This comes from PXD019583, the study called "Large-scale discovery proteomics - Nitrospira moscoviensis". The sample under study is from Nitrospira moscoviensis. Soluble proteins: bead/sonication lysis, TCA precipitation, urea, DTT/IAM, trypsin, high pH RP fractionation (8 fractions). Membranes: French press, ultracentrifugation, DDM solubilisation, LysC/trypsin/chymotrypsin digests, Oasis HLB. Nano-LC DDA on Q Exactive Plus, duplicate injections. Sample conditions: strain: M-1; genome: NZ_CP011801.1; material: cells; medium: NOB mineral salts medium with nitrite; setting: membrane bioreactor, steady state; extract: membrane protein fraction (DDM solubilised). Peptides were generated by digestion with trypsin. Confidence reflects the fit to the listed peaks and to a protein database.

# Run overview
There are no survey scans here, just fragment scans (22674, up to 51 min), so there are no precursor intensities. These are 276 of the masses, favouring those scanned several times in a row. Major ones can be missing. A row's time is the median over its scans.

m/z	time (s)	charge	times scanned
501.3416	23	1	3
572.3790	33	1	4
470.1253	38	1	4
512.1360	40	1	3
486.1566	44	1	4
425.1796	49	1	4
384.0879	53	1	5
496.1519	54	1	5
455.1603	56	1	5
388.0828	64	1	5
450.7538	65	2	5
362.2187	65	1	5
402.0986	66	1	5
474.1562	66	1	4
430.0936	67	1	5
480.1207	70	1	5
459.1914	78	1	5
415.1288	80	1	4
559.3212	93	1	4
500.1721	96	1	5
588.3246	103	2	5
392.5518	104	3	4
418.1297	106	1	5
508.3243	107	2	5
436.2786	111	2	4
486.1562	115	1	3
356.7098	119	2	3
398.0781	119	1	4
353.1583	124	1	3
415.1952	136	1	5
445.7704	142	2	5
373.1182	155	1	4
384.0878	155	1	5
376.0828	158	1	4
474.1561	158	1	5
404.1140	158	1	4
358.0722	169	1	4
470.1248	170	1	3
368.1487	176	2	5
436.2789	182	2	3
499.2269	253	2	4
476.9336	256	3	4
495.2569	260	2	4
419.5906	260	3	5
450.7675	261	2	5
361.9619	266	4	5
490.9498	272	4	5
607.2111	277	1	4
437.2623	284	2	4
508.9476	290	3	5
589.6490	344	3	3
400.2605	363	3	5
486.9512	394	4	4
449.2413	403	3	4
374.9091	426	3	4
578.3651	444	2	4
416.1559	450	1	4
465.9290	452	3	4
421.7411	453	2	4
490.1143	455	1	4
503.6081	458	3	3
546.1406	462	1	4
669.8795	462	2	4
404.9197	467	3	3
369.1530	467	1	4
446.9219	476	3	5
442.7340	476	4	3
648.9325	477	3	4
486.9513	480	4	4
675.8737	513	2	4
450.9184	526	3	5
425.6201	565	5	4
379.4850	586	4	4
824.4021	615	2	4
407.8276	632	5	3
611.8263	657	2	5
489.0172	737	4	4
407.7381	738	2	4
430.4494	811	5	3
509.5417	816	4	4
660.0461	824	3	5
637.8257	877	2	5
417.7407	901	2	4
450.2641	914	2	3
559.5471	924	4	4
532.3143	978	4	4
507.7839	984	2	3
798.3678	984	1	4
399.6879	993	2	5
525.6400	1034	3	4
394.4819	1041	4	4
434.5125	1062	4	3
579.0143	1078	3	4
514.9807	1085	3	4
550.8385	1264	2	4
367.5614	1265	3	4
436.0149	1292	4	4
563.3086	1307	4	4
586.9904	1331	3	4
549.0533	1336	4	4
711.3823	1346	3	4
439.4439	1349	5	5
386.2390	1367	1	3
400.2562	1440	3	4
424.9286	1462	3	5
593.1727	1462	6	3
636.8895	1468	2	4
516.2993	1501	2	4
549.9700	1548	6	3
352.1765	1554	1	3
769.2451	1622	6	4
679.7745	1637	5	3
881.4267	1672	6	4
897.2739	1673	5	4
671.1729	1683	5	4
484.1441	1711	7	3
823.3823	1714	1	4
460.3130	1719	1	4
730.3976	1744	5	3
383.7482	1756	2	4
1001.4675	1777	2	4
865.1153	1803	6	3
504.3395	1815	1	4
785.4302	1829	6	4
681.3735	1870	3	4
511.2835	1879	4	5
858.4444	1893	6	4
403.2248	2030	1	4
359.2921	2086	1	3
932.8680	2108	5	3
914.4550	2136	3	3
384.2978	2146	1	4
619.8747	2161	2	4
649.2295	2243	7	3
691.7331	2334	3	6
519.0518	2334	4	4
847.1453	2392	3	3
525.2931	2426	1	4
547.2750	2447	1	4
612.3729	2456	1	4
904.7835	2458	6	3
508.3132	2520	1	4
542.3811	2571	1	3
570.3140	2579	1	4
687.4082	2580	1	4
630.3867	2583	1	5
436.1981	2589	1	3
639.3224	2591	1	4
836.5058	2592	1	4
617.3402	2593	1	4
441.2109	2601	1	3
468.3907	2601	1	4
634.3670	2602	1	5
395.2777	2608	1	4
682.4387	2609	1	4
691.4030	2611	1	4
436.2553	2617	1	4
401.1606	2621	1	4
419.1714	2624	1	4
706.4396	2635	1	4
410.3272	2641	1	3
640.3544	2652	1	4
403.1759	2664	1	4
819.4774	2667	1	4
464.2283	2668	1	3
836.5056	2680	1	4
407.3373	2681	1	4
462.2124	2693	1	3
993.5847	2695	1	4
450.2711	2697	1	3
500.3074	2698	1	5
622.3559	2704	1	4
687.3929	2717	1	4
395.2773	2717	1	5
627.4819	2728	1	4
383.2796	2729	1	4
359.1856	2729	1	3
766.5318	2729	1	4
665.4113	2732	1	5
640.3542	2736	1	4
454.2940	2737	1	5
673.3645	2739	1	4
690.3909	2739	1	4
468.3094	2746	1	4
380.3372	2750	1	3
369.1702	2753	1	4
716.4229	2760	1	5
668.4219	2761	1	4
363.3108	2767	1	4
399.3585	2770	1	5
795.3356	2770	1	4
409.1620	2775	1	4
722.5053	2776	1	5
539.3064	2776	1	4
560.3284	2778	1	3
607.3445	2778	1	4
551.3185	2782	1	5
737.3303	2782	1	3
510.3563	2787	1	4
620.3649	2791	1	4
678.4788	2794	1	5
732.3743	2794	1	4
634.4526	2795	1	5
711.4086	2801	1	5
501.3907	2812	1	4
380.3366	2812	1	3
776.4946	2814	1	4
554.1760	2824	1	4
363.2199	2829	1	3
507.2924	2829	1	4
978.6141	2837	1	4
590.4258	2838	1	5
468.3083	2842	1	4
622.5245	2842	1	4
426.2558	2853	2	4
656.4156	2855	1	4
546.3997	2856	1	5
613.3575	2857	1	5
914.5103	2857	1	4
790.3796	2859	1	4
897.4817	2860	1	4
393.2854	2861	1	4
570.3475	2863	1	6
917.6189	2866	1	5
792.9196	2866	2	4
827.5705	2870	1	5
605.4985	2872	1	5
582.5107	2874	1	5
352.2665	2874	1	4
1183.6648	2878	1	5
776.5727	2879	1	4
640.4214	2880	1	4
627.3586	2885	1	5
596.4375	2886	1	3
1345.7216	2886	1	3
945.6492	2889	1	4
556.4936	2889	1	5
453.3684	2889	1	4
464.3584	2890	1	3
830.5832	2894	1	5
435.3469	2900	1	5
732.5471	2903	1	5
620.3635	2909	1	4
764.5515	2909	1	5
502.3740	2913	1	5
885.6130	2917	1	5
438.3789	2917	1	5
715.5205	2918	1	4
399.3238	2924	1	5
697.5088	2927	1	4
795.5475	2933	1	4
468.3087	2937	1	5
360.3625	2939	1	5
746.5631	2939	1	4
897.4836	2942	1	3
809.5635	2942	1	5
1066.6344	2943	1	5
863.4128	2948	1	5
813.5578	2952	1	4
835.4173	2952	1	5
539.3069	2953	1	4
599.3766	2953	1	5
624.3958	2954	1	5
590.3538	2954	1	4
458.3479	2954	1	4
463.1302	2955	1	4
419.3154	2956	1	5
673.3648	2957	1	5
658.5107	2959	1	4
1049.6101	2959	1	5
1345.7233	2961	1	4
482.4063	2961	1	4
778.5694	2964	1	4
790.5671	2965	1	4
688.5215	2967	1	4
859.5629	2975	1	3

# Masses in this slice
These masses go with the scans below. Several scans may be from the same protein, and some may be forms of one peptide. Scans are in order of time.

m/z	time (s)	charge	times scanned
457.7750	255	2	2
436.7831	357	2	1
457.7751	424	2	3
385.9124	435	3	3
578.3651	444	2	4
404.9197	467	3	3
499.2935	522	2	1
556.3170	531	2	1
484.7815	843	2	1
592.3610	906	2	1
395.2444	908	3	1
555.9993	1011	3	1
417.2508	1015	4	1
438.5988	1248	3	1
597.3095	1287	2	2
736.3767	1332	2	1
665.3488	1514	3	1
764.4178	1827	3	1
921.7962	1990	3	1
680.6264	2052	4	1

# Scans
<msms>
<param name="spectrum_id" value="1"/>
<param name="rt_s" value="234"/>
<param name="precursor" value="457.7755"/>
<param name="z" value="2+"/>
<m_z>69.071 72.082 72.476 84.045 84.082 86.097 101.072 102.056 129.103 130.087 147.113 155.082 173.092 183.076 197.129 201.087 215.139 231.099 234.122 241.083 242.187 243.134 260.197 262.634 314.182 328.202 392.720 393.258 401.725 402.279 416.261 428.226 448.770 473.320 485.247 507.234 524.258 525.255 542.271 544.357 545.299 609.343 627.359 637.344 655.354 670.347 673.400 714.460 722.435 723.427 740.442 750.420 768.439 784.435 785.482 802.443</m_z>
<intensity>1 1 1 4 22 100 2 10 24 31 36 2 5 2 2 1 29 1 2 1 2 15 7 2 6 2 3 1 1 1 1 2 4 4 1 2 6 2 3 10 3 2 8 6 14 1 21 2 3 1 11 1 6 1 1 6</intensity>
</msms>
Peak assignments: y1 147.113; y2 260.197; y6 714.460; y7²⁺ 393.258; b2 201.087; b4 485.247; b5 542.271; b6 655.354; b7 768.439; y1-H2O 129.103; y1-NH3 130.087; y2-H2O 242.187; b2-H2O 183.076; b4-H2O²⁺ 234.122; b5-H2O 524.258; b5-H2O²⁺ 262.634; b6-H2O 637.344; b7-H2O 750.420; a1 102.056; a2 173.092; a6 627.359; a7 740.442; prec-H2O²⁺ 448.770; imm E-H2O 84.045; imm K-NH3 84.082; imm L/I 86.097; imm Q 101.072
Interpretation: EAQRGLIK, probability 99%
From: Putative Outer membrane protein, OmpA/MotB family (NITMOv2_0198, A0A0K2G6R5)

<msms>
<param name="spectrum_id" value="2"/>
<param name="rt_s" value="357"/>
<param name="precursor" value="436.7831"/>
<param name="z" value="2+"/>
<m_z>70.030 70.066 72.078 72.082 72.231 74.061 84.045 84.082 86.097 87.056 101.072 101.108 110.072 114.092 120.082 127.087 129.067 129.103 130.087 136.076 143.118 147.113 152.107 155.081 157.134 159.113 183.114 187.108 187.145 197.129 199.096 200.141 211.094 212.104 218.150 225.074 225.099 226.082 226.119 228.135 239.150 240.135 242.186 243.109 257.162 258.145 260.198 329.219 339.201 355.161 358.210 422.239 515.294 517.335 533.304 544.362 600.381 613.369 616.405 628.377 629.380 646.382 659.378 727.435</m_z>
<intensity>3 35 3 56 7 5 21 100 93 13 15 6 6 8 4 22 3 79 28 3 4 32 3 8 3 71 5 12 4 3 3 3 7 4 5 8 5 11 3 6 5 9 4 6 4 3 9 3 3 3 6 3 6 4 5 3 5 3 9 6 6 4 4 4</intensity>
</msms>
Peak assignments: y1 147.113; y2 260.198; y5 517.335; y6 616.405; b2 257.162; b6 613.369; y1-H2O 129.103; y1-NH3 130.087; y2-H2O 242.186; y7-NH3 727.435; b2-H2O 239.150; b2-NH3 240.135; b3-NH3 339.201; a1 101.108; int. GSI 258.145; imm V 72.082; imm Q-NH3 84.045; imm K-NH3 84.082; imm L/I 86.097; imm Q 101.072
Interpretation: KQVGSILK, probability 95%
From: Putative Outer membrane protein, OmpA/MotB family (NITMOv2_0198, A0A0K2G6R5)

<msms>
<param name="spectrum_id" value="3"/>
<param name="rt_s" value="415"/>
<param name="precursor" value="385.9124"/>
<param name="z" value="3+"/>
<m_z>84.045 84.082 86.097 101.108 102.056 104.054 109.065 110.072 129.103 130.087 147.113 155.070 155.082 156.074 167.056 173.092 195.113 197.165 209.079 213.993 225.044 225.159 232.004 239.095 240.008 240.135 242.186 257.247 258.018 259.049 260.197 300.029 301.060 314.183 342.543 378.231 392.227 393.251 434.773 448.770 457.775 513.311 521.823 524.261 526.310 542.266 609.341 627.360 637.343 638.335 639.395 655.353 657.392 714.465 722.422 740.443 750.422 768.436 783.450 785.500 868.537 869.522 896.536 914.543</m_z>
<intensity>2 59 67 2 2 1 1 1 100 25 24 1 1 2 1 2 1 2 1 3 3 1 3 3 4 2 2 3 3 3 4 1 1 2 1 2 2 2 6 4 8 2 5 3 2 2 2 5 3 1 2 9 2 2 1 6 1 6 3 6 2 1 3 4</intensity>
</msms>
Relative to scan 1, the neutral mass is about 241.18 Da heavier. Shared peaks include scan 1's y1, y2, y6 and y7²⁺. Shifted by that mass: scan 1's b5 to 783.450 (b7 here), b6 to 896.536 (b8 here).
Peak assignments: y1 147.113; y2 260.197; y6 714.465; y7 785.500; y7²⁺ 393.251; y8 914.543; y8²⁺ 457.775; y9²⁺ 521.823; b2 242.186; b7 783.450; b7²⁺ 392.227; b8 896.536; b8²⁺ 448.770; y1-H2O 129.103; y1-NH3 130.087; y9-NH3²⁺ 513.311; b2-NH3 225.159; a8 868.537; imm E-H2O 84.045; imm K-NH3 84.082; imm L/I 86.097; imm K 101.108; imm E 102.056
Interpretation: LKEAQRGLIK, probability 99%
From: Putative Outer membrane protein, OmpA/MotB family (NITMOv2_0198, A0A0K2G6R5)

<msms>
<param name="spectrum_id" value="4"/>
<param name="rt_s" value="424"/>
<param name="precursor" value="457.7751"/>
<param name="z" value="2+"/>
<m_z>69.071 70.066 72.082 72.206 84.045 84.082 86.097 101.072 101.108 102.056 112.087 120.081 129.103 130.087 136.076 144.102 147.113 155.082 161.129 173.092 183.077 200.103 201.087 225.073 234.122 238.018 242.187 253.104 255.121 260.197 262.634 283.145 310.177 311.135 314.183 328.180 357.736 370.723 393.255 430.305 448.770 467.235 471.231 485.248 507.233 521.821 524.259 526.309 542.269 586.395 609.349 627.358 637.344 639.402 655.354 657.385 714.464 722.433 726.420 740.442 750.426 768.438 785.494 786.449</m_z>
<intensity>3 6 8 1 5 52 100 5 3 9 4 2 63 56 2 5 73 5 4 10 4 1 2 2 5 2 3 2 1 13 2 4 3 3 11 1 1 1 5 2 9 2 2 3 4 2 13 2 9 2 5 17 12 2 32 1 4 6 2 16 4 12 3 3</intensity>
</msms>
The same precursor as scan 1, but 3 min later. Recurring here: scan 1's b4, b5, b6, b7, y1, y2, y6 and y7²⁺.
Peak assignments: y1 147.113; y2 260.197; y4 430.305; y6 714.464; y6²⁺ 357.736; y7 785.494; y7²⁺ 393.255; b2 201.087; b4 485.248; b5 542.269; b6 655.354; b6²⁺ 328.180; b7 768.438; y1-H2O 129.103; y1-NH3 130.087; y2-H2O 242.187; b2-H2O 183.077; b3-H2O 311.135; b4-H2O 467.235; b4-H2O²⁺ 234.122; b5-H2O 524.259; b5-H2O²⁺ 262.634; b6-H2O 637.344; b7-H2O 750.426; a1 102.056; a2 173.092; a6 627.358; a7 740.442; prec-H2O²⁺ 448.770; int. AQ 200.103; imm E-H2O 84.045; imm K-NH3 84.082; imm L/I 86.097; imm Q 101.072; imm K 101.108; imm R-NH3 112.087
Interpretation: EAQRGLIK, probability 99%
From: Putative Outer membrane protein, OmpA/MotB family (NITMOv2_0198, A0A0K2G6R5)

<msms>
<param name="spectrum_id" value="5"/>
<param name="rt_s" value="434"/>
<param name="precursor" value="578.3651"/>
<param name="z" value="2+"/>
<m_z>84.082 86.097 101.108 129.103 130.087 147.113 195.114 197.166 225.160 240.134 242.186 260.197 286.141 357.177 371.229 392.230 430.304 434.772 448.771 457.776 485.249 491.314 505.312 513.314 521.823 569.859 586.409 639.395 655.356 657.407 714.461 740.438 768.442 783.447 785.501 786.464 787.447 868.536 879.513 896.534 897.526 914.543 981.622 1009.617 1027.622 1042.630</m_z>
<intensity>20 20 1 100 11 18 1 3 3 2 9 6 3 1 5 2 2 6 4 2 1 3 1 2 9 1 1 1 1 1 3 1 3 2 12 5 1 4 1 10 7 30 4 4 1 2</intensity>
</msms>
The same neutral mass as scan 3, in a different charge state and at about the same time. Shared peaks include scan 3's b8²⁺, y1, y2, y6, y7, y8, y8²⁺ and y9²⁺.
Peak assignments: y1 147.113; y2 260.197; y4 430.304; y5 586.409; y6 714.461; y7 785.501; y8 914.543; y8²⁺ 457.776; y9 1042.630; y9²⁺ 521.823; b2 242.186; b3 371.229; b7 783.447; b7²⁺ 392.230; b8 896.534; b8²⁺ 448.771; b9 1009.617; b9²⁺ 505.312; y1-H2O 129.103; y1-NH3 130.087; y9-NH3²⁺ 513.314; b2-NH3 225.160; b8-NH3 879.513; a8 868.536; a9 981.622; int. EAQR 485.249; imm K-NH3 84.082; imm L/I 86.097; imm K 101.108
Interpretation: LKEAQRGLIK, probability 99%
From: Putative Outer membrane protein, OmpA/MotB family (NITMOv2_0198, A0A0K2G6R5)

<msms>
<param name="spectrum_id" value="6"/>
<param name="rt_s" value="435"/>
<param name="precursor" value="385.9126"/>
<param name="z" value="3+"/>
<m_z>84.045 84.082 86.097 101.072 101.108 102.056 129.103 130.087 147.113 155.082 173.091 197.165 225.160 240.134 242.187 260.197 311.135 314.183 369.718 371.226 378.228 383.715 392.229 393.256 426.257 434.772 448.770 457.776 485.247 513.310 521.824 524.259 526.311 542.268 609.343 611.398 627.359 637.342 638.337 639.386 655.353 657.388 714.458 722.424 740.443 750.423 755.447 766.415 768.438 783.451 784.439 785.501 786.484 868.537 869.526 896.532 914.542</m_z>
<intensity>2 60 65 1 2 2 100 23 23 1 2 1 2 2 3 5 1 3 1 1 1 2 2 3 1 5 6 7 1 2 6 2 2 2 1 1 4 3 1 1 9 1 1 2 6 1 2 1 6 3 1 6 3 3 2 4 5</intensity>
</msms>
The same neutral mass as scan 5, at another charge and at about the same time. Recurring here: scan 5's b8²⁺, y1, y2, y6, y7, y8, y8²⁺ and y9²⁺.
Peak assignments: y1 147.113; y2 260.197; y6 714.458; y7 785.501; y7²⁺ 393.256; y8 914.542; y8²⁺ 457.776; y9²⁺ 521.824; b2 242.187; b3 371.226; b7 783.451; b7²⁺ 392.229; b8 896.532; b8²⁺ 448.770; y1-H2O 129.103; y1-NH3 130.087; y9-NH3²⁺ 513.310; b2-NH3 225.160; b7-NH3 766.415; b7-NH3²⁺ 383.715; a8 868.537; int. EAQR 485.247; imm E-H2O 84.045; imm K-NH3 84.082; imm L/I 86.097; imm Q 101.072; imm K 101.108; imm E 102.056
Interpretation: LKEAQRGLIK, probability 99%
From: Putative Outer membrane protein, OmpA/MotB family (NITMOv2_0198, A0A0K2G6R5)

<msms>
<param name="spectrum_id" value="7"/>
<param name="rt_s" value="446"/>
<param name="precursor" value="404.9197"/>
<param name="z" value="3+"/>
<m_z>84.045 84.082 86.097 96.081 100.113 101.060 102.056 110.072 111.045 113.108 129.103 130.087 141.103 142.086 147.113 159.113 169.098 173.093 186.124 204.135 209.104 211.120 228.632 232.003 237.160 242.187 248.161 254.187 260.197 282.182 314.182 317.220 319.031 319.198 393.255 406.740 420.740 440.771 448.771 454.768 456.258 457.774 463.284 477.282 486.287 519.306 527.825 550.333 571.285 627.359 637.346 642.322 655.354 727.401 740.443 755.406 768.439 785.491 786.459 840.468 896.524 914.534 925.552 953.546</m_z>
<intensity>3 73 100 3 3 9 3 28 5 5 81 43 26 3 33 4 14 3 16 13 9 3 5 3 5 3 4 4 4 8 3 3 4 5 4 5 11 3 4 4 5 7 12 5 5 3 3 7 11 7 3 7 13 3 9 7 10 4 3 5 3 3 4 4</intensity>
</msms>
Relative to scan 6, this peptide measures about 57.02 Da heavier. The peaks in common include that scan's y1, y2, y7, y7²⁺, y8 and y8²⁺. Moved by the same mass, divided by the ion's charge: that scan's b7 to 840.468, b7²⁺ to 420.740, b8 to 953.546, b8²⁺ to 477.282, y9²⁺ to 550.333.
Peak assignments: y1 147.113; y2 260.197; y7 785.491; y7²⁺ 393.255; y8 914.534; y8²⁺ 457.774; y9²⁺ 550.333; b5²⁺ 314.182; b7 840.468; b7²⁺ 420.740; b8 953.546; b8²⁺ 477.282; y1-H2O 129.103; y1-NH3 130.087; y2-H2O 242.187; y8-H2O 896.524; y8-H2O²⁺ 448.771; b2-NH3 282.182; b2-H2O²⁺ 141.103; a8 925.552; imm E-H2O 84.045; imm K-NH3 84.082; imm L/I 86.097; imm E 102.056
Interpretation: LK(cam)EAQRGLIK, probability 65% / (cam)-LKEAQRGLIK, probability 10%
The fragments leave the site open.
From: Putative Outer membrane protein, OmpA/MotB family (NITMOv2_0198, A0A0K2G6R5), if the peptide is right

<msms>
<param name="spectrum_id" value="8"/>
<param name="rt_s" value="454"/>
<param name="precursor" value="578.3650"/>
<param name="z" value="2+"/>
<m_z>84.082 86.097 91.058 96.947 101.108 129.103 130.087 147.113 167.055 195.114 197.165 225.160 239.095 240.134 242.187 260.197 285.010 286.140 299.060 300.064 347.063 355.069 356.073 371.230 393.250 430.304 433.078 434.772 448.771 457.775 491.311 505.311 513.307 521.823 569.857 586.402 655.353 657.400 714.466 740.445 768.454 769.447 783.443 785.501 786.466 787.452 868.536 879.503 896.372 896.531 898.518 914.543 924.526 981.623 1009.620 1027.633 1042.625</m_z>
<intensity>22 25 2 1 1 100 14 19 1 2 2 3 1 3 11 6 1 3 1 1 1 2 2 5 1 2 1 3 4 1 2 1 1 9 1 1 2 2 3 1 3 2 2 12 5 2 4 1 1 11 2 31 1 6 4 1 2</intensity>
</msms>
Same neutral mass as scan 3, at another charge. Shared peaks include scan 3's y1, y2, y6, y7, y7²⁺, y8, y8²⁺ and y9²⁺.
Peak assignments: y1 147.113; y2 260.197; y4 430.304; y5 586.402; y6 714.466; y7 785.501; y7²⁺ 393.250; y8 914.543; y8²⁺ 457.775; y9²⁺ 521.823; b2 242.187; b3 371.230; b7 783.443; b8 896.531; b8²⁺ 448.771; b9 1009.620; b9²⁺ 505.311; y1-H2O 129.103; y1-NH3 130.087; y9-NH3²⁺ 513.307; b2-NH3 225.160; b8-NH3 879.503; a8 868.536; a9 981.623; prec-NH3²⁺ 569.857; imm K-NH3 84.082; imm L/I 86.097; imm K 101.108
Interpretation: LKEAQRGLIK, probability 99%
From: Putative Outer membrane protein, OmpA/MotB family (NITMOv2_0198, A0A0K2G6R5)

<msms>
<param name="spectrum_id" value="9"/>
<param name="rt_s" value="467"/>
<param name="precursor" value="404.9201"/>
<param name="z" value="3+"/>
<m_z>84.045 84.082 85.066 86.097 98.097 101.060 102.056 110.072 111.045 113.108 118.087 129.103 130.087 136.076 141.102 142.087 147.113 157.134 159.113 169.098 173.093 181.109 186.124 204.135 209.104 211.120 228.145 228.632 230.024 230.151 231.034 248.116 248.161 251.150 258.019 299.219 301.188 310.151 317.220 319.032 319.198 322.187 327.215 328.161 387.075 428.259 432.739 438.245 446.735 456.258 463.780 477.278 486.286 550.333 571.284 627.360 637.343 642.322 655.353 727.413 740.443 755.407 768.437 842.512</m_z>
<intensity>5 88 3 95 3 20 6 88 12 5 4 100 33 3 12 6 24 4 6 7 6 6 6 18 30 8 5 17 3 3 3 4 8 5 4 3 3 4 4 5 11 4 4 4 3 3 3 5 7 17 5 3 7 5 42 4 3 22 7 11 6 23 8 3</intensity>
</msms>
Peak assignments: -
Interpretation: no reliable match

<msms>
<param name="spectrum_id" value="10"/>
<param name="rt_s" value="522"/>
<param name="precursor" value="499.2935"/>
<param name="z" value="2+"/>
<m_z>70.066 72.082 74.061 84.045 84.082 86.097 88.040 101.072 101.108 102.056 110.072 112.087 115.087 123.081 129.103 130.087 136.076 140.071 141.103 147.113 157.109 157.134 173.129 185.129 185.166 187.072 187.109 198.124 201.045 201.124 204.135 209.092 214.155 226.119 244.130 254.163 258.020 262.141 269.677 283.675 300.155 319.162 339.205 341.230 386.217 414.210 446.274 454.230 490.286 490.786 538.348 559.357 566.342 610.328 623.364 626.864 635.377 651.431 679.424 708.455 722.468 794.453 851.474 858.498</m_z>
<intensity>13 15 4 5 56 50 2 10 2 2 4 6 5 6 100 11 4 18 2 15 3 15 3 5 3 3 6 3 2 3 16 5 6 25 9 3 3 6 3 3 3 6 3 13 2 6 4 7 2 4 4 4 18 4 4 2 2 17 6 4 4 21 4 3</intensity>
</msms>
Peak assignments: y1 147.113; y2 319.162; b2 185.129; b3 341.230; b5 566.342; b5²⁺ 283.675; b6 679.424; b7 851.474; y1-H2O 129.103; y1-NH3 130.087; a2 157.134; a5 538.348; a6 651.431; prec-H2O²⁺ 490.286; int. PQI 339.205; imm P 70.066; imm Q-NH3 84.045; imm K-NH3 84.082; imm L/I 86.097; imm Q 101.072; imm K 101.108; imm R-NH3 112.087
Interpretation: ALRPQID(cam)K, probability 65%
From: Putative Outer membrane protein, OmpA/MotB family (NITMOv2_0198, A0A0K2G6R5), if the peptide is right

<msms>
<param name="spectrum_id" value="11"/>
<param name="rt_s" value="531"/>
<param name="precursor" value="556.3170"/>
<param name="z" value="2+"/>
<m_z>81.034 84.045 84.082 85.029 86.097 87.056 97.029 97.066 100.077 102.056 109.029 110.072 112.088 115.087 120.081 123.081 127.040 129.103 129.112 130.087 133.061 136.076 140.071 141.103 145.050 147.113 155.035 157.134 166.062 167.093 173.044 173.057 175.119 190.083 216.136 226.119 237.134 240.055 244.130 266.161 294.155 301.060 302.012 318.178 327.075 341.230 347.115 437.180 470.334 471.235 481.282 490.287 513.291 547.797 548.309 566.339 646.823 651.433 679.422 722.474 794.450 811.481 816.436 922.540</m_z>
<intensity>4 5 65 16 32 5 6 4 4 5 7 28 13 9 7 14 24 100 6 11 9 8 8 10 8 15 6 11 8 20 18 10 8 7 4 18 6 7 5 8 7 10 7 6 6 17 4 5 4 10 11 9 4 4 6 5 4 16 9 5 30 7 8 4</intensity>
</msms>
Peak assignments: y1 133.061; y2 190.083; y3 318.178; b3 341.230; b5 566.339; b6 679.422; b7 794.450; b8 922.540; b9²⁺ 490.287; y2-NH3 173.057; b9-H2O²⁺ 481.282; a2 157.134; a6 651.433; prec-NH3²⁺ 547.797; imm Q-NH3 84.045; imm K-NH3 84.082; imm L/I 86.097; imm N 87.056; imm R-NH3 112.088; imm R 129.112
Interpretation: ALRPQIDKGN, probability 99%
From: Putative Outer membrane protein, OmpA/MotB family (NITMOv2_0198, A0A0K2G6R5)

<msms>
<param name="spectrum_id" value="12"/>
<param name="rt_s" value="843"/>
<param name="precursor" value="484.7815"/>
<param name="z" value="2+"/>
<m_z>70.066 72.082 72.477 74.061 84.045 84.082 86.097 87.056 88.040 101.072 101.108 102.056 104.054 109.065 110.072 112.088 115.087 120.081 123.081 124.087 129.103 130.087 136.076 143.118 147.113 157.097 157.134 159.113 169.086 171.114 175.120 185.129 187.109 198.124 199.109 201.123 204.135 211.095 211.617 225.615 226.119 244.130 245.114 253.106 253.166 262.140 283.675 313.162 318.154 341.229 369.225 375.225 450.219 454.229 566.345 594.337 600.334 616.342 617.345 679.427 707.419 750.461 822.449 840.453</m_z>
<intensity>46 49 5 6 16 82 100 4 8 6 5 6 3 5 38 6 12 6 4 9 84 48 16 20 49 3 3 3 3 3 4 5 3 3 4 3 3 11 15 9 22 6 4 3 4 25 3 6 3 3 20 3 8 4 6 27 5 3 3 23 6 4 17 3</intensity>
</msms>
Peak assignments: y1 147.113; y2 262.140; y3 375.225; y5 600.334; b3 369.225; b5 594.337; b6 707.419; b7 822.449; y1-H2O 129.103; y1-NH3 130.087; y2-H2O 244.130; y2-NH3 245.114; a2 185.129; a3 341.229; a5 566.345; a6 679.427; int. PQID 454.229; imm P 70.066; imm Q-NH3 84.045; imm K-NH3 84.082; imm L/I 86.097; imm D 88.040; imm Q 101.072; imm K 101.108; imm R-NH3 112.088
Interpretation: (fo)-ALRPQIDK, probability 50%
From: Putative Outer membrane protein, OmpA/MotB family (NITMOv2_0198, A0A0K2G6R5), if the peptide is right

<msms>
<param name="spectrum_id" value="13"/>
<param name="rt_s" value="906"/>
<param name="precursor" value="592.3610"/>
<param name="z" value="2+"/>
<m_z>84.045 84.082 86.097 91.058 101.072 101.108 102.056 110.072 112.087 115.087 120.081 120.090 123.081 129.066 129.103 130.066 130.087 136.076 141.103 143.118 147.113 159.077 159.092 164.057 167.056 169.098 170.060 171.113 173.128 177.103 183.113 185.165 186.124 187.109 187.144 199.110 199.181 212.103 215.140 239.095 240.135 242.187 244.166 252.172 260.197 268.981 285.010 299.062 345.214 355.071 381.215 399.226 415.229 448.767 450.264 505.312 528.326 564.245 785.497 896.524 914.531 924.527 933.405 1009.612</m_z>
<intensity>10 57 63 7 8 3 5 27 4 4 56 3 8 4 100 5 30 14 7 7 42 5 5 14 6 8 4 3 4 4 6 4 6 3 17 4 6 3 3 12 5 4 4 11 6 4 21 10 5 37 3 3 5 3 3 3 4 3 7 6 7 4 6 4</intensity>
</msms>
Peak assignments: y1 147.113; y2 260.197; y7 785.497; y8 914.531; b3 399.226; b8 924.527; y1-H2O 129.103; y1-NH3 130.087; y8-H2O 896.524; y8-H2O²⁺ 448.767; b2-H2O 252.172; b3-H2O 381.215; a2 242.187; imm E-H2O 84.045; imm K-NH3 84.082; imm L/I 86.097; imm Q 101.072; imm K 101.108; imm E 102.056; imm R-NH3 112.087
Interpretation: (fo)-LKEAQRGLIK, probability 40%
From: Putative Outer membrane protein, OmpA/MotB family (NITMOv2_0198, A0A0K2G6R5), if the peptide is right

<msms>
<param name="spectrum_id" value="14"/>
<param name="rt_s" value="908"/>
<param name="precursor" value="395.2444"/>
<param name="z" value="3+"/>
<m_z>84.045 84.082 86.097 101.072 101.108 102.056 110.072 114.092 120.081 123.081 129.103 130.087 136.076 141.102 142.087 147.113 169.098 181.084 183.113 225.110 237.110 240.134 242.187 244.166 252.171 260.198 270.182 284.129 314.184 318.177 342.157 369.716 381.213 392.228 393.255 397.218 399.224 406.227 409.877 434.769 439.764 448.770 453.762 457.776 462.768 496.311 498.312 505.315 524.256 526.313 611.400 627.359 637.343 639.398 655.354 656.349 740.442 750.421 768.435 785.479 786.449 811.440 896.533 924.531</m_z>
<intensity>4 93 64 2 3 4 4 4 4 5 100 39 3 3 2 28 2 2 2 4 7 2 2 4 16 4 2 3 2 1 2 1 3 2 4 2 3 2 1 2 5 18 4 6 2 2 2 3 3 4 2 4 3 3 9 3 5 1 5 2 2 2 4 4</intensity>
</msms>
Relative to scan 6, this peptide measures about 28.00 Da heavier. The peaks in common include that scan's y1, y2, y7²⁺ and y8²⁺. Moved by the same mass, divided by the ion's charge: scan 6's b2 to 270.182, b3 to 399.224, b7 to 811.440, b7²⁺ to 406.227, b8 to 924.531.
Peak assignments: y1 147.113; y2 260.198; y7²⁺ 393.255; y8²⁺ 457.776; b1 142.087; b2 270.182; b3 399.224; b7 811.440; b7²⁺ 406.227; b8 924.531; b8²⁺ 462.768; y1-H2O 129.103; y1-NH3 130.087; y8-H2O 896.533; y8-H2O²⁺ 448.770; b2-H2O 252.171; b3-H2O 381.213; b7-H2O²⁺ 397.218; b8-H2O²⁺ 453.762; a1 114.092; a2 242.187; imm E-H2O 84.045; imm K-NH3 84.082; imm L/I 86.097; imm Q 101.072; imm K 101.108; imm E 102.056
Interpretation: (fo)-LKEAQRGLIK, probability 90%
From: Putative Outer membrane protein, OmpA/MotB family (NITMOv2_0198, A0A0K2G6R5)

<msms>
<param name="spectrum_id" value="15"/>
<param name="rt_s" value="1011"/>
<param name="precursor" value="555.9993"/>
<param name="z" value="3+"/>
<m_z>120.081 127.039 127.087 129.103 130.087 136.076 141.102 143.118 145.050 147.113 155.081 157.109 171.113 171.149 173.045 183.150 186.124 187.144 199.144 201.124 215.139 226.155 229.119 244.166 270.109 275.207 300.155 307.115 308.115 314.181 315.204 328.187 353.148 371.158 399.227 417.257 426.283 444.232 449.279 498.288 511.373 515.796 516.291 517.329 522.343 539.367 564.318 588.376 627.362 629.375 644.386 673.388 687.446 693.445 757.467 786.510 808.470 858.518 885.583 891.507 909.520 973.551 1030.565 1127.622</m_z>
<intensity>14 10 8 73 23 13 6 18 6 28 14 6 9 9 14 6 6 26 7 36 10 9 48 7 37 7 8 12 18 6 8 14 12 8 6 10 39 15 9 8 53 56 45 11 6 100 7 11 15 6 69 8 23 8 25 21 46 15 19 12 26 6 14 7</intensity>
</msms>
Peak assignments: y1 147.113; y3 417.257; y5 644.386; y6 757.467; y7 858.518; y8 973.551; y9 1030.565; y10 1127.622; y10²⁺ 564.318; b4 426.283; b5 539.367; b7 693.445; b8 808.470; b9 909.520; y1-H2O 129.103; y1-NH3 130.087; y5-NH3 627.362; y5-NH3²⁺ 314.181; b2-NH3²⁺ 127.087; b5-NH3 522.343; b9-H2O 891.507; a5 511.373; int. PGD 270.109; int. PGDT 371.158
Interpretation: RIVGLPGDTIQVRNK, probability 99%
From: Signal peptidase I (lepB, A0A0K2GFH6)

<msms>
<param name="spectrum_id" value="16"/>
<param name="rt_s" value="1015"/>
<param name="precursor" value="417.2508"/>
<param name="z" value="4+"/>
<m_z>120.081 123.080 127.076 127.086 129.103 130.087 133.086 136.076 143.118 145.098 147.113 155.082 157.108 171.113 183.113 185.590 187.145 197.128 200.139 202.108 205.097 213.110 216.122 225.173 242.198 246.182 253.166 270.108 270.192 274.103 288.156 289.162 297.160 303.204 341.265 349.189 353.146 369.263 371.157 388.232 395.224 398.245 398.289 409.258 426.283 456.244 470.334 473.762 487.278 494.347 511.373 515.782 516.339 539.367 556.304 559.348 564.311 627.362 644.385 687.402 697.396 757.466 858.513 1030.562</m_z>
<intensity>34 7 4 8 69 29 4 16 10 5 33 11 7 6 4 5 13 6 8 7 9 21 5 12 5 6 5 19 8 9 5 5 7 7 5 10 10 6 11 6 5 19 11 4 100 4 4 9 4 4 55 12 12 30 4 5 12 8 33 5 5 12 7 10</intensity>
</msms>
The same neutral mass as scan 15, in a different charge state and at about the same time. The peaks in common include that scan's b4, b5, y1, y5, y6, y7, y9 and y10²⁺.
Peak assignments: y1 147.113; y5 644.385; y6 757.466; y7 858.513; y8²⁺ 487.278; y9 1030.562; y9²⁺ 515.782; y10²⁺ 564.311; b2 270.192; b3 369.263; b4 426.283; b5 539.367; y1-H2O 129.103; y1-NH3 130.087; y5-NH3 627.362; b2-NH3 253.166; b2-NH3²⁺ 127.086; b4-NH3 409.258; a2 242.198; a3 341.265; a4 398.289; a5 511.373; int. PGD 270.108; int. GDT 274.103; int. PGDT 371.157
Interpretation: RIVGLPGDTIQVRNK, probability 99%
From: Signal peptidase I (lepB, A0A0K2GFH6)

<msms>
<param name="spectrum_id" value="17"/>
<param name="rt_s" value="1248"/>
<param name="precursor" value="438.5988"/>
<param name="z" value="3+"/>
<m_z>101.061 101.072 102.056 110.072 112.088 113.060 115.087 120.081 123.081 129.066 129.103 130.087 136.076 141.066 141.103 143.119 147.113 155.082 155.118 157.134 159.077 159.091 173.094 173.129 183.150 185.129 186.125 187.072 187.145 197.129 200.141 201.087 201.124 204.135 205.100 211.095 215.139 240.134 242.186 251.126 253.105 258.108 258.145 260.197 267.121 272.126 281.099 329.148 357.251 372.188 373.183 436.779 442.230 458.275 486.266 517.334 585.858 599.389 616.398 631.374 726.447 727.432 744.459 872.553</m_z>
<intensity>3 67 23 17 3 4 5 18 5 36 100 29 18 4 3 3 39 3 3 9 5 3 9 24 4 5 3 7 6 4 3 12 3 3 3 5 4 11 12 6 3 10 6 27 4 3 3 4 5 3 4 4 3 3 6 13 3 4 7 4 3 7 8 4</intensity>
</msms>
Against scan 2, the neutral mass is about 441.22 Da heavier. Recurring here: scan 2's y1, y2, y5 and y6.
Peak assignments: y1 147.113; y2 260.197; y3²⁺ 187.145; y5 517.334; y6 616.398; y7 744.459; y8 872.553; y8²⁺ 436.779; b2 129.066; b3 258.108; b4 329.148; b5 442.230; y1-H2O 129.103; y1-NH3 130.087; y2-H2O 242.186; y7-H2O 726.447; y7-NH3 727.432; a2 101.072; int. AL-CO 157.134; int. AE-CO 173.094; int. SI-CO 173.129; int. AL 185.129; int. AE 201.087; int. SI 201.124; int. GSI-H2O 240.134; int. GSI 258.145; int. AEA 272.126; int. QVGS 372.188; imm E 102.056
Interpretation: GAEALKQVGSILK, probability 99%
From: Putative Outer membrane protein, OmpA/MotB family (NITMOv2_0198, A0A0K2G6R5)

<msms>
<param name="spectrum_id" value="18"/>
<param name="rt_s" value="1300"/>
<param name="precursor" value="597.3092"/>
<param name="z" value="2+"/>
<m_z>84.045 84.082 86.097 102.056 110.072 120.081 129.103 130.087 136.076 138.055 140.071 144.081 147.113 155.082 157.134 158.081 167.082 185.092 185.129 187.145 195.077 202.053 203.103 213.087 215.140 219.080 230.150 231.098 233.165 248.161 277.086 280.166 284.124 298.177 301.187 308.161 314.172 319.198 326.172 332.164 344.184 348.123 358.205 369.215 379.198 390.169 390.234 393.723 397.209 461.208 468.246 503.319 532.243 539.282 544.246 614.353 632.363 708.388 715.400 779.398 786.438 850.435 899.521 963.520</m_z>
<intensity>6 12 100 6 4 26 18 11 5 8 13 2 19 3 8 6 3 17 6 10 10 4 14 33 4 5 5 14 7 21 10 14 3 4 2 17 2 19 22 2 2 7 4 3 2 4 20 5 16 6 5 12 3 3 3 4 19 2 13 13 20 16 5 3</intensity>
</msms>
Peak assignments: y1 147.113; y2 248.161; y3 319.198; y4 390.234; y5 503.319; y6 632.363; y7 779.398; y8 850.435; y9 963.520; b2 231.098; b3 344.184; y1-H2O 129.103; y1-NH3 130.087; y2-H2O 230.150; y3-H2O 301.187; y6-H2O 614.353; y7-CH4SO 715.400; y8-CH4SO 786.438; y9-CH4SO 899.521; b2-H2O 213.087; b3-H2O 326.172; b4-H2O 397.209; b5-H2O 544.246; a1 102.056; a2 203.103; int. LA-CO 157.134; int. LA 185.129; int. TL-CO 187.145; int. TL 215.140; int. AM(ox) 219.080; int. M(ox)E 277.086; int. ELA 314.172; int. LAM(ox) 332.164; int. AM(ox)E 348.123; int. M(ox)EL 390.169; int. LAM(ox)E 461.208; imm E-H2O 84.045; imm K-NH3 84.082; imm L/I 86.097
Interpretation: ETLAM(ox)ELAATK, probability 99%
From: Putative Outer membrane protein, OmpA/MotB family (NITMOv2_0198, A0A0K2G6R5)

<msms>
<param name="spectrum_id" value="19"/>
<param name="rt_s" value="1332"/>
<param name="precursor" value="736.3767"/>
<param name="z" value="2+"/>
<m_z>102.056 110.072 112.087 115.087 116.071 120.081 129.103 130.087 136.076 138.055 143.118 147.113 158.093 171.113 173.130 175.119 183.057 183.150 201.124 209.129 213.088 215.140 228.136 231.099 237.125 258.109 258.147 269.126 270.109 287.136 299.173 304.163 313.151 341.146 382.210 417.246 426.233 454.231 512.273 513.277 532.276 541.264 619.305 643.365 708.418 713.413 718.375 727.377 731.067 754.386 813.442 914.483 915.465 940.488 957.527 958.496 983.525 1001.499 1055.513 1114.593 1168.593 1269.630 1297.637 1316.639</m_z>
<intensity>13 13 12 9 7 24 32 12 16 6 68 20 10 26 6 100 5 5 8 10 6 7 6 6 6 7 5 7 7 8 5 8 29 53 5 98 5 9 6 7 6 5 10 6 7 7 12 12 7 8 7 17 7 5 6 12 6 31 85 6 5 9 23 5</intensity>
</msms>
Peak assignments: y1 175.119; y2 304.163; y3 417.246; y4 532.276; y5 619.305; y6 718.375; b2 213.088; b3 270.109; b4 341.146; b5 454.231; b6 541.264; b8 754.386; b10 940.488; b11 1055.513; b12 1168.593; b13 1297.637; y1-NH3 158.093; y2-NH3 287.136; y9-NH3 1001.499; y10-NH3 1114.593; a4 313.151; a5 426.233; prec-H2O²⁺ 727.377; int. LS-CO 173.130; int. LS 201.124; int. LSG 258.147; imm E 102.056; imm R-NH3 112.087
Interpretation: (pyro)-QTGALSGRVSDLER, probability 90%
From: Putative Outer membrane protein, OmpA/MotB family (NITMOv2_0198, A0A0K2G6R5)

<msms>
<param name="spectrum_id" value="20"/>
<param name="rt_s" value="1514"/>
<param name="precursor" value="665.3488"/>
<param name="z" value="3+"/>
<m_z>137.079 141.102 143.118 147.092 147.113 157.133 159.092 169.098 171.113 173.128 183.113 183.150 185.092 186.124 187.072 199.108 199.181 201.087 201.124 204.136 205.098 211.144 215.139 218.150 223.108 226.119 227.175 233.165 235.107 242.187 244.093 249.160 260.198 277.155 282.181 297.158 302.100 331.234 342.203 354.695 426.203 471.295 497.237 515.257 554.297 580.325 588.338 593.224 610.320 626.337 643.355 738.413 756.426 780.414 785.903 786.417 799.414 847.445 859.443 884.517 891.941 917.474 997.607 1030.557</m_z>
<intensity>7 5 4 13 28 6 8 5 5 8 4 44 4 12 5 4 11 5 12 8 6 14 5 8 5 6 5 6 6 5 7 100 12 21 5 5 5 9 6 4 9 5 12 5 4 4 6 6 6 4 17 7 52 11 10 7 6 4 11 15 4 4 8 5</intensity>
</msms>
Peak assignments: y1 147.113; y2 260.198; y3 331.234; y6 588.338; y8 756.426; y9 884.517; y10 997.607; y16²⁺ 785.903; y17²⁺ 859.443; b2 277.155; y2-H2O 242.187; y8-H2O 738.413; a2 249.160; int. PA-CO 141.102; int. PA 169.098; int. GE 187.072; int. AE 201.087; int. FG 205.098; int. PAG 226.119; int. DQ 244.093; int. PAGA 297.158; int. GED 302.100; int. PAGAEA 497.237
Interpretation: YLFGSGEDQLKPAGAEALK, probability 99%
From: Putative Outer membrane protein, OmpA/MotB family (NITMOv2_0198, A0A0K2G6R5)

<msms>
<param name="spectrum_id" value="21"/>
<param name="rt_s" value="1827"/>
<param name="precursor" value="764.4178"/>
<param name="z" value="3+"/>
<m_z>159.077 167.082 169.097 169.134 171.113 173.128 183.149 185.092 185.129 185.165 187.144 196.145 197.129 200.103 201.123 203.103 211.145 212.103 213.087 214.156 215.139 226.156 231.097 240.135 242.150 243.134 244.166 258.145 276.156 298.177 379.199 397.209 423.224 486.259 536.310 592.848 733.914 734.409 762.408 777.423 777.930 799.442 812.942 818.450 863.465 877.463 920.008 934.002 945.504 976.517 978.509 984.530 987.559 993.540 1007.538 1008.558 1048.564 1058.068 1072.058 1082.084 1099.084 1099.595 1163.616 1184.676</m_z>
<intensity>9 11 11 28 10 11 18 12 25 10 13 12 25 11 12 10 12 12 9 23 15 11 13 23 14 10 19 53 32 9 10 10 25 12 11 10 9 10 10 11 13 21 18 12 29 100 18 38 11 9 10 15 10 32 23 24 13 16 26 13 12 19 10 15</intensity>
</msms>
Peak assignments: y2 276.156; y3 423.224; y4 536.310; b2 185.129; b13²⁺ 733.914; b14²⁺ 777.423; b15²⁺ 812.942; b16²⁺ 877.463; b17²⁺ 934.002; b18²⁺ 1007.538; b19²⁺ 1072.058; y2-H2O 258.145; b13²⁺+i 734.409; b14²⁺+i 777.930
Interpretation: ALAQQVRERLATESAELFEK selected as M+2, probability 90%
From: Bifunctional protein FolD (folD, A0A0K2G8C4)

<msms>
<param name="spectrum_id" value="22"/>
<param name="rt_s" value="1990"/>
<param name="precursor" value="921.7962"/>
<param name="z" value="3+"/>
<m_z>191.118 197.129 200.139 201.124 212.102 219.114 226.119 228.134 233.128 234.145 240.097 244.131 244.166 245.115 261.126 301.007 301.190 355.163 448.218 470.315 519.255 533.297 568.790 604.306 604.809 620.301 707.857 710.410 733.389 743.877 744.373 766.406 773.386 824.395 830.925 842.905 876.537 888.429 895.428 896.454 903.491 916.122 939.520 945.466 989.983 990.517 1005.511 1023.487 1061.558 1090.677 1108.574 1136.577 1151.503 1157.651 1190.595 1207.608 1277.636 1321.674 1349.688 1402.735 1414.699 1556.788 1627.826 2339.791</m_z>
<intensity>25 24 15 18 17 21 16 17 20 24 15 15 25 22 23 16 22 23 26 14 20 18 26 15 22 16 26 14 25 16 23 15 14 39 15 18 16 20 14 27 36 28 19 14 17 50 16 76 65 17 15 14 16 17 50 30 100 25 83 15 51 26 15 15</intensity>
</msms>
Peak assignments: y4 448.218; y5 519.255; y6 620.301; y7 733.389; y9 903.491; y10 990.517; y11 1061.558; y12 1190.595; y13 1277.636; y14 1414.699; y14²⁺ 707.857; y16 1556.788; y17 1627.826; b7 824.395; b8 895.428; b9 1023.487; b10 1136.577; b10²⁺ 568.790; b11 1207.608; b11²⁺ 604.306; b13 1349.688; b14²⁺ 743.877; b16-H2O²⁺ 842.905; a10 1108.574; prec-NH3³⁺ 916.122; b11²⁺+i 604.809; b14²⁺+i 744.373
Interpretation: (pyro)-QRNAELEAQLAAAHSEASGLLTASGER, probability 99%
From: Putative Outer membrane protein, OmpA/MotB family (NITMOv2_0198, A0A0K2G6R5)

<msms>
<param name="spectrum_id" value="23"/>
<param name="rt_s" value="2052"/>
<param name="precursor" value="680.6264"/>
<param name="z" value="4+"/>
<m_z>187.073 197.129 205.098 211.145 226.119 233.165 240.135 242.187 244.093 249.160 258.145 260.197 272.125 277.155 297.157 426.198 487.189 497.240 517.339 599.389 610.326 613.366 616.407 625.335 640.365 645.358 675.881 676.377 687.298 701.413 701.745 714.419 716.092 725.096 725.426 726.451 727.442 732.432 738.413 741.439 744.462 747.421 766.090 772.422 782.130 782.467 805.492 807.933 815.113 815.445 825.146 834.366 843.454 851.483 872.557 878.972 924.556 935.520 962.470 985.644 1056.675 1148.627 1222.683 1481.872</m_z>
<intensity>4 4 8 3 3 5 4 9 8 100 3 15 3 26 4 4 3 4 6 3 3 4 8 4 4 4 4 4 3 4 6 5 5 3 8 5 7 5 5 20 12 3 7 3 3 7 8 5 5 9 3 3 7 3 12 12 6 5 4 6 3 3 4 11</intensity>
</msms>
Relative to scan 20, the neutral mass is about 725.45 Da heavier. Recurring here: scan 20's b2 and y2. Moved by the same mass, divided by the ion's charge: that scan's y1 to 872.557 (y8 here), y3 to 1056.675 (y10 here), y8 to 1481.872 (y15 here), y16²⁺ to 1148.627 (y23²⁺ here).
Peak assignments: y2 260.197; y5 517.339; y6 616.407; y7 744.462; y8 872.557; y9 985.644; y10 1056.675; y15 1481.872; y15²⁺ 741.439; y16²⁺ 805.492; y23²⁺ 1148.627; y23³⁺ 766.090; y24³⁺ 815.113; b2 277.155; y2-H2O 242.187; y7-H2O 726.451; y7-NH3 727.442; y15-H2O²⁺ 732.432; a2 249.160; int. GE 187.073; int. FG 205.098; int. PAG 226.119; int. GSI-H2O 240.135; int. DQ 244.093; int. GSI 258.145; int. AEA 272.125; int. PAGA 297.157; int. PAGAE 426.198; int. PAGAEA 497.240; y24³⁺+i 815.445
Interpretation: YLFGSGEDQLKPAGAEALKQVGSILK, probability 90%
From: Putative Outer membrane protein, OmpA/MotB family (NITMOv2_0198, A0A0K2G6R5)

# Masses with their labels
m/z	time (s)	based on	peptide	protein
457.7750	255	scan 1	EAQRGLIK	Putative Outer membrane protein, OmpA/MotB family (A0A0K2G6R5)
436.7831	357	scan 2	KQVGSILK	Putative Outer membrane protein, OmpA/MotB family (A0A0K2G6R5)
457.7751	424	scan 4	EAQRGLIK	Putative Outer membrane protein, OmpA/MotB family (A0A0K2G6R5)
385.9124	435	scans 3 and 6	LKEAQRGLIK	Putative Outer membrane protein, OmpA/MotB family (A0A0K2G6R5)
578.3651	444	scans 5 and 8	LKEAQRGLIK	Putative Outer membrane protein, OmpA/MotB family (A0A0K2G6R5)
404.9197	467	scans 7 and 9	LK(cam)EAQRGLIK (uncertain)	Putative Outer membrane protein, OmpA/MotB family (A0A0K2G6R5), if the peptide is right
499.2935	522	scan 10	ALRPQID(cam)K (uncertain)	Putative Outer membrane protein, OmpA/MotB family (A0A0K2G6R5), if the peptide is right
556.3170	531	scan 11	ALRPQIDKGN	Putative Outer membrane protein, OmpA/MotB family (A0A0K2G6R5)
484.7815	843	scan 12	(fo)-ALRPQIDK (uncertain)	Putative Outer membrane protein, OmpA/MotB family (A0A0K2G6R5), if the peptide is right
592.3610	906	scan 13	(fo)-LKEAQRGLIK (only a guess)	Putative Outer membrane protein, OmpA/MotB family (A0A0K2G6R5), if the peptide is right
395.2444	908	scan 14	(fo)-LKEAQRGLIK	Putative Outer membrane protein, OmpA/MotB family (A0A0K2G6R5)
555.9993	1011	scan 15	RIVGLPGDTIQVRNK	lepB
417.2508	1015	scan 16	RIVGLPGDTIQVRNK	lepB
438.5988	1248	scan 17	GAEALKQVGSILK	Putative Outer membrane protein, OmpA/MotB family (A0A0K2G6R5)
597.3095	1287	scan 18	ETLAM(ox)ELAATK	Putative Outer membrane protein, OmpA/MotB family (A0A0K2G6R5)
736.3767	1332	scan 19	(pyro)-QTGALSGRVSDLER	Putative Outer membrane protein, OmpA/MotB family (A0A0K2G6R5)
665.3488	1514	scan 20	YLFGSGEDQLKPAGAEALK	Putative Outer membrane protein, OmpA/MotB family (A0A0K2G6R5)
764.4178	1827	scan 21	ALAQQVRERLATESAELFEK selected as M+2	folD
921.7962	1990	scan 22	(pyro)-QRNAELEAQLAAAHSEASGLLTASGER	Putative Outer membrane protein, OmpA/MotB family (A0A0K2G6R5)
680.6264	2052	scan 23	YLFGSGEDQLKPAGAEALKQVGSILK	Putative Outer membrane protein, OmpA/MotB family (A0A0K2G6R5)

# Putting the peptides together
- Scans 1, 2, 3, 4, 5, 6, 8, 11, 14, 17, 18, 19, 20, 22 and 23: 10 peptides of Putative Outer membrane protein, OmpA/MotB family (NITMOv2_0198, A0A0K2G6R5). These scans cover residues 74-87, 170-196, 228-238, 269-288 and 306-331 of its 415 residues. Scans 7, 10, 12 and 13 may belong here too.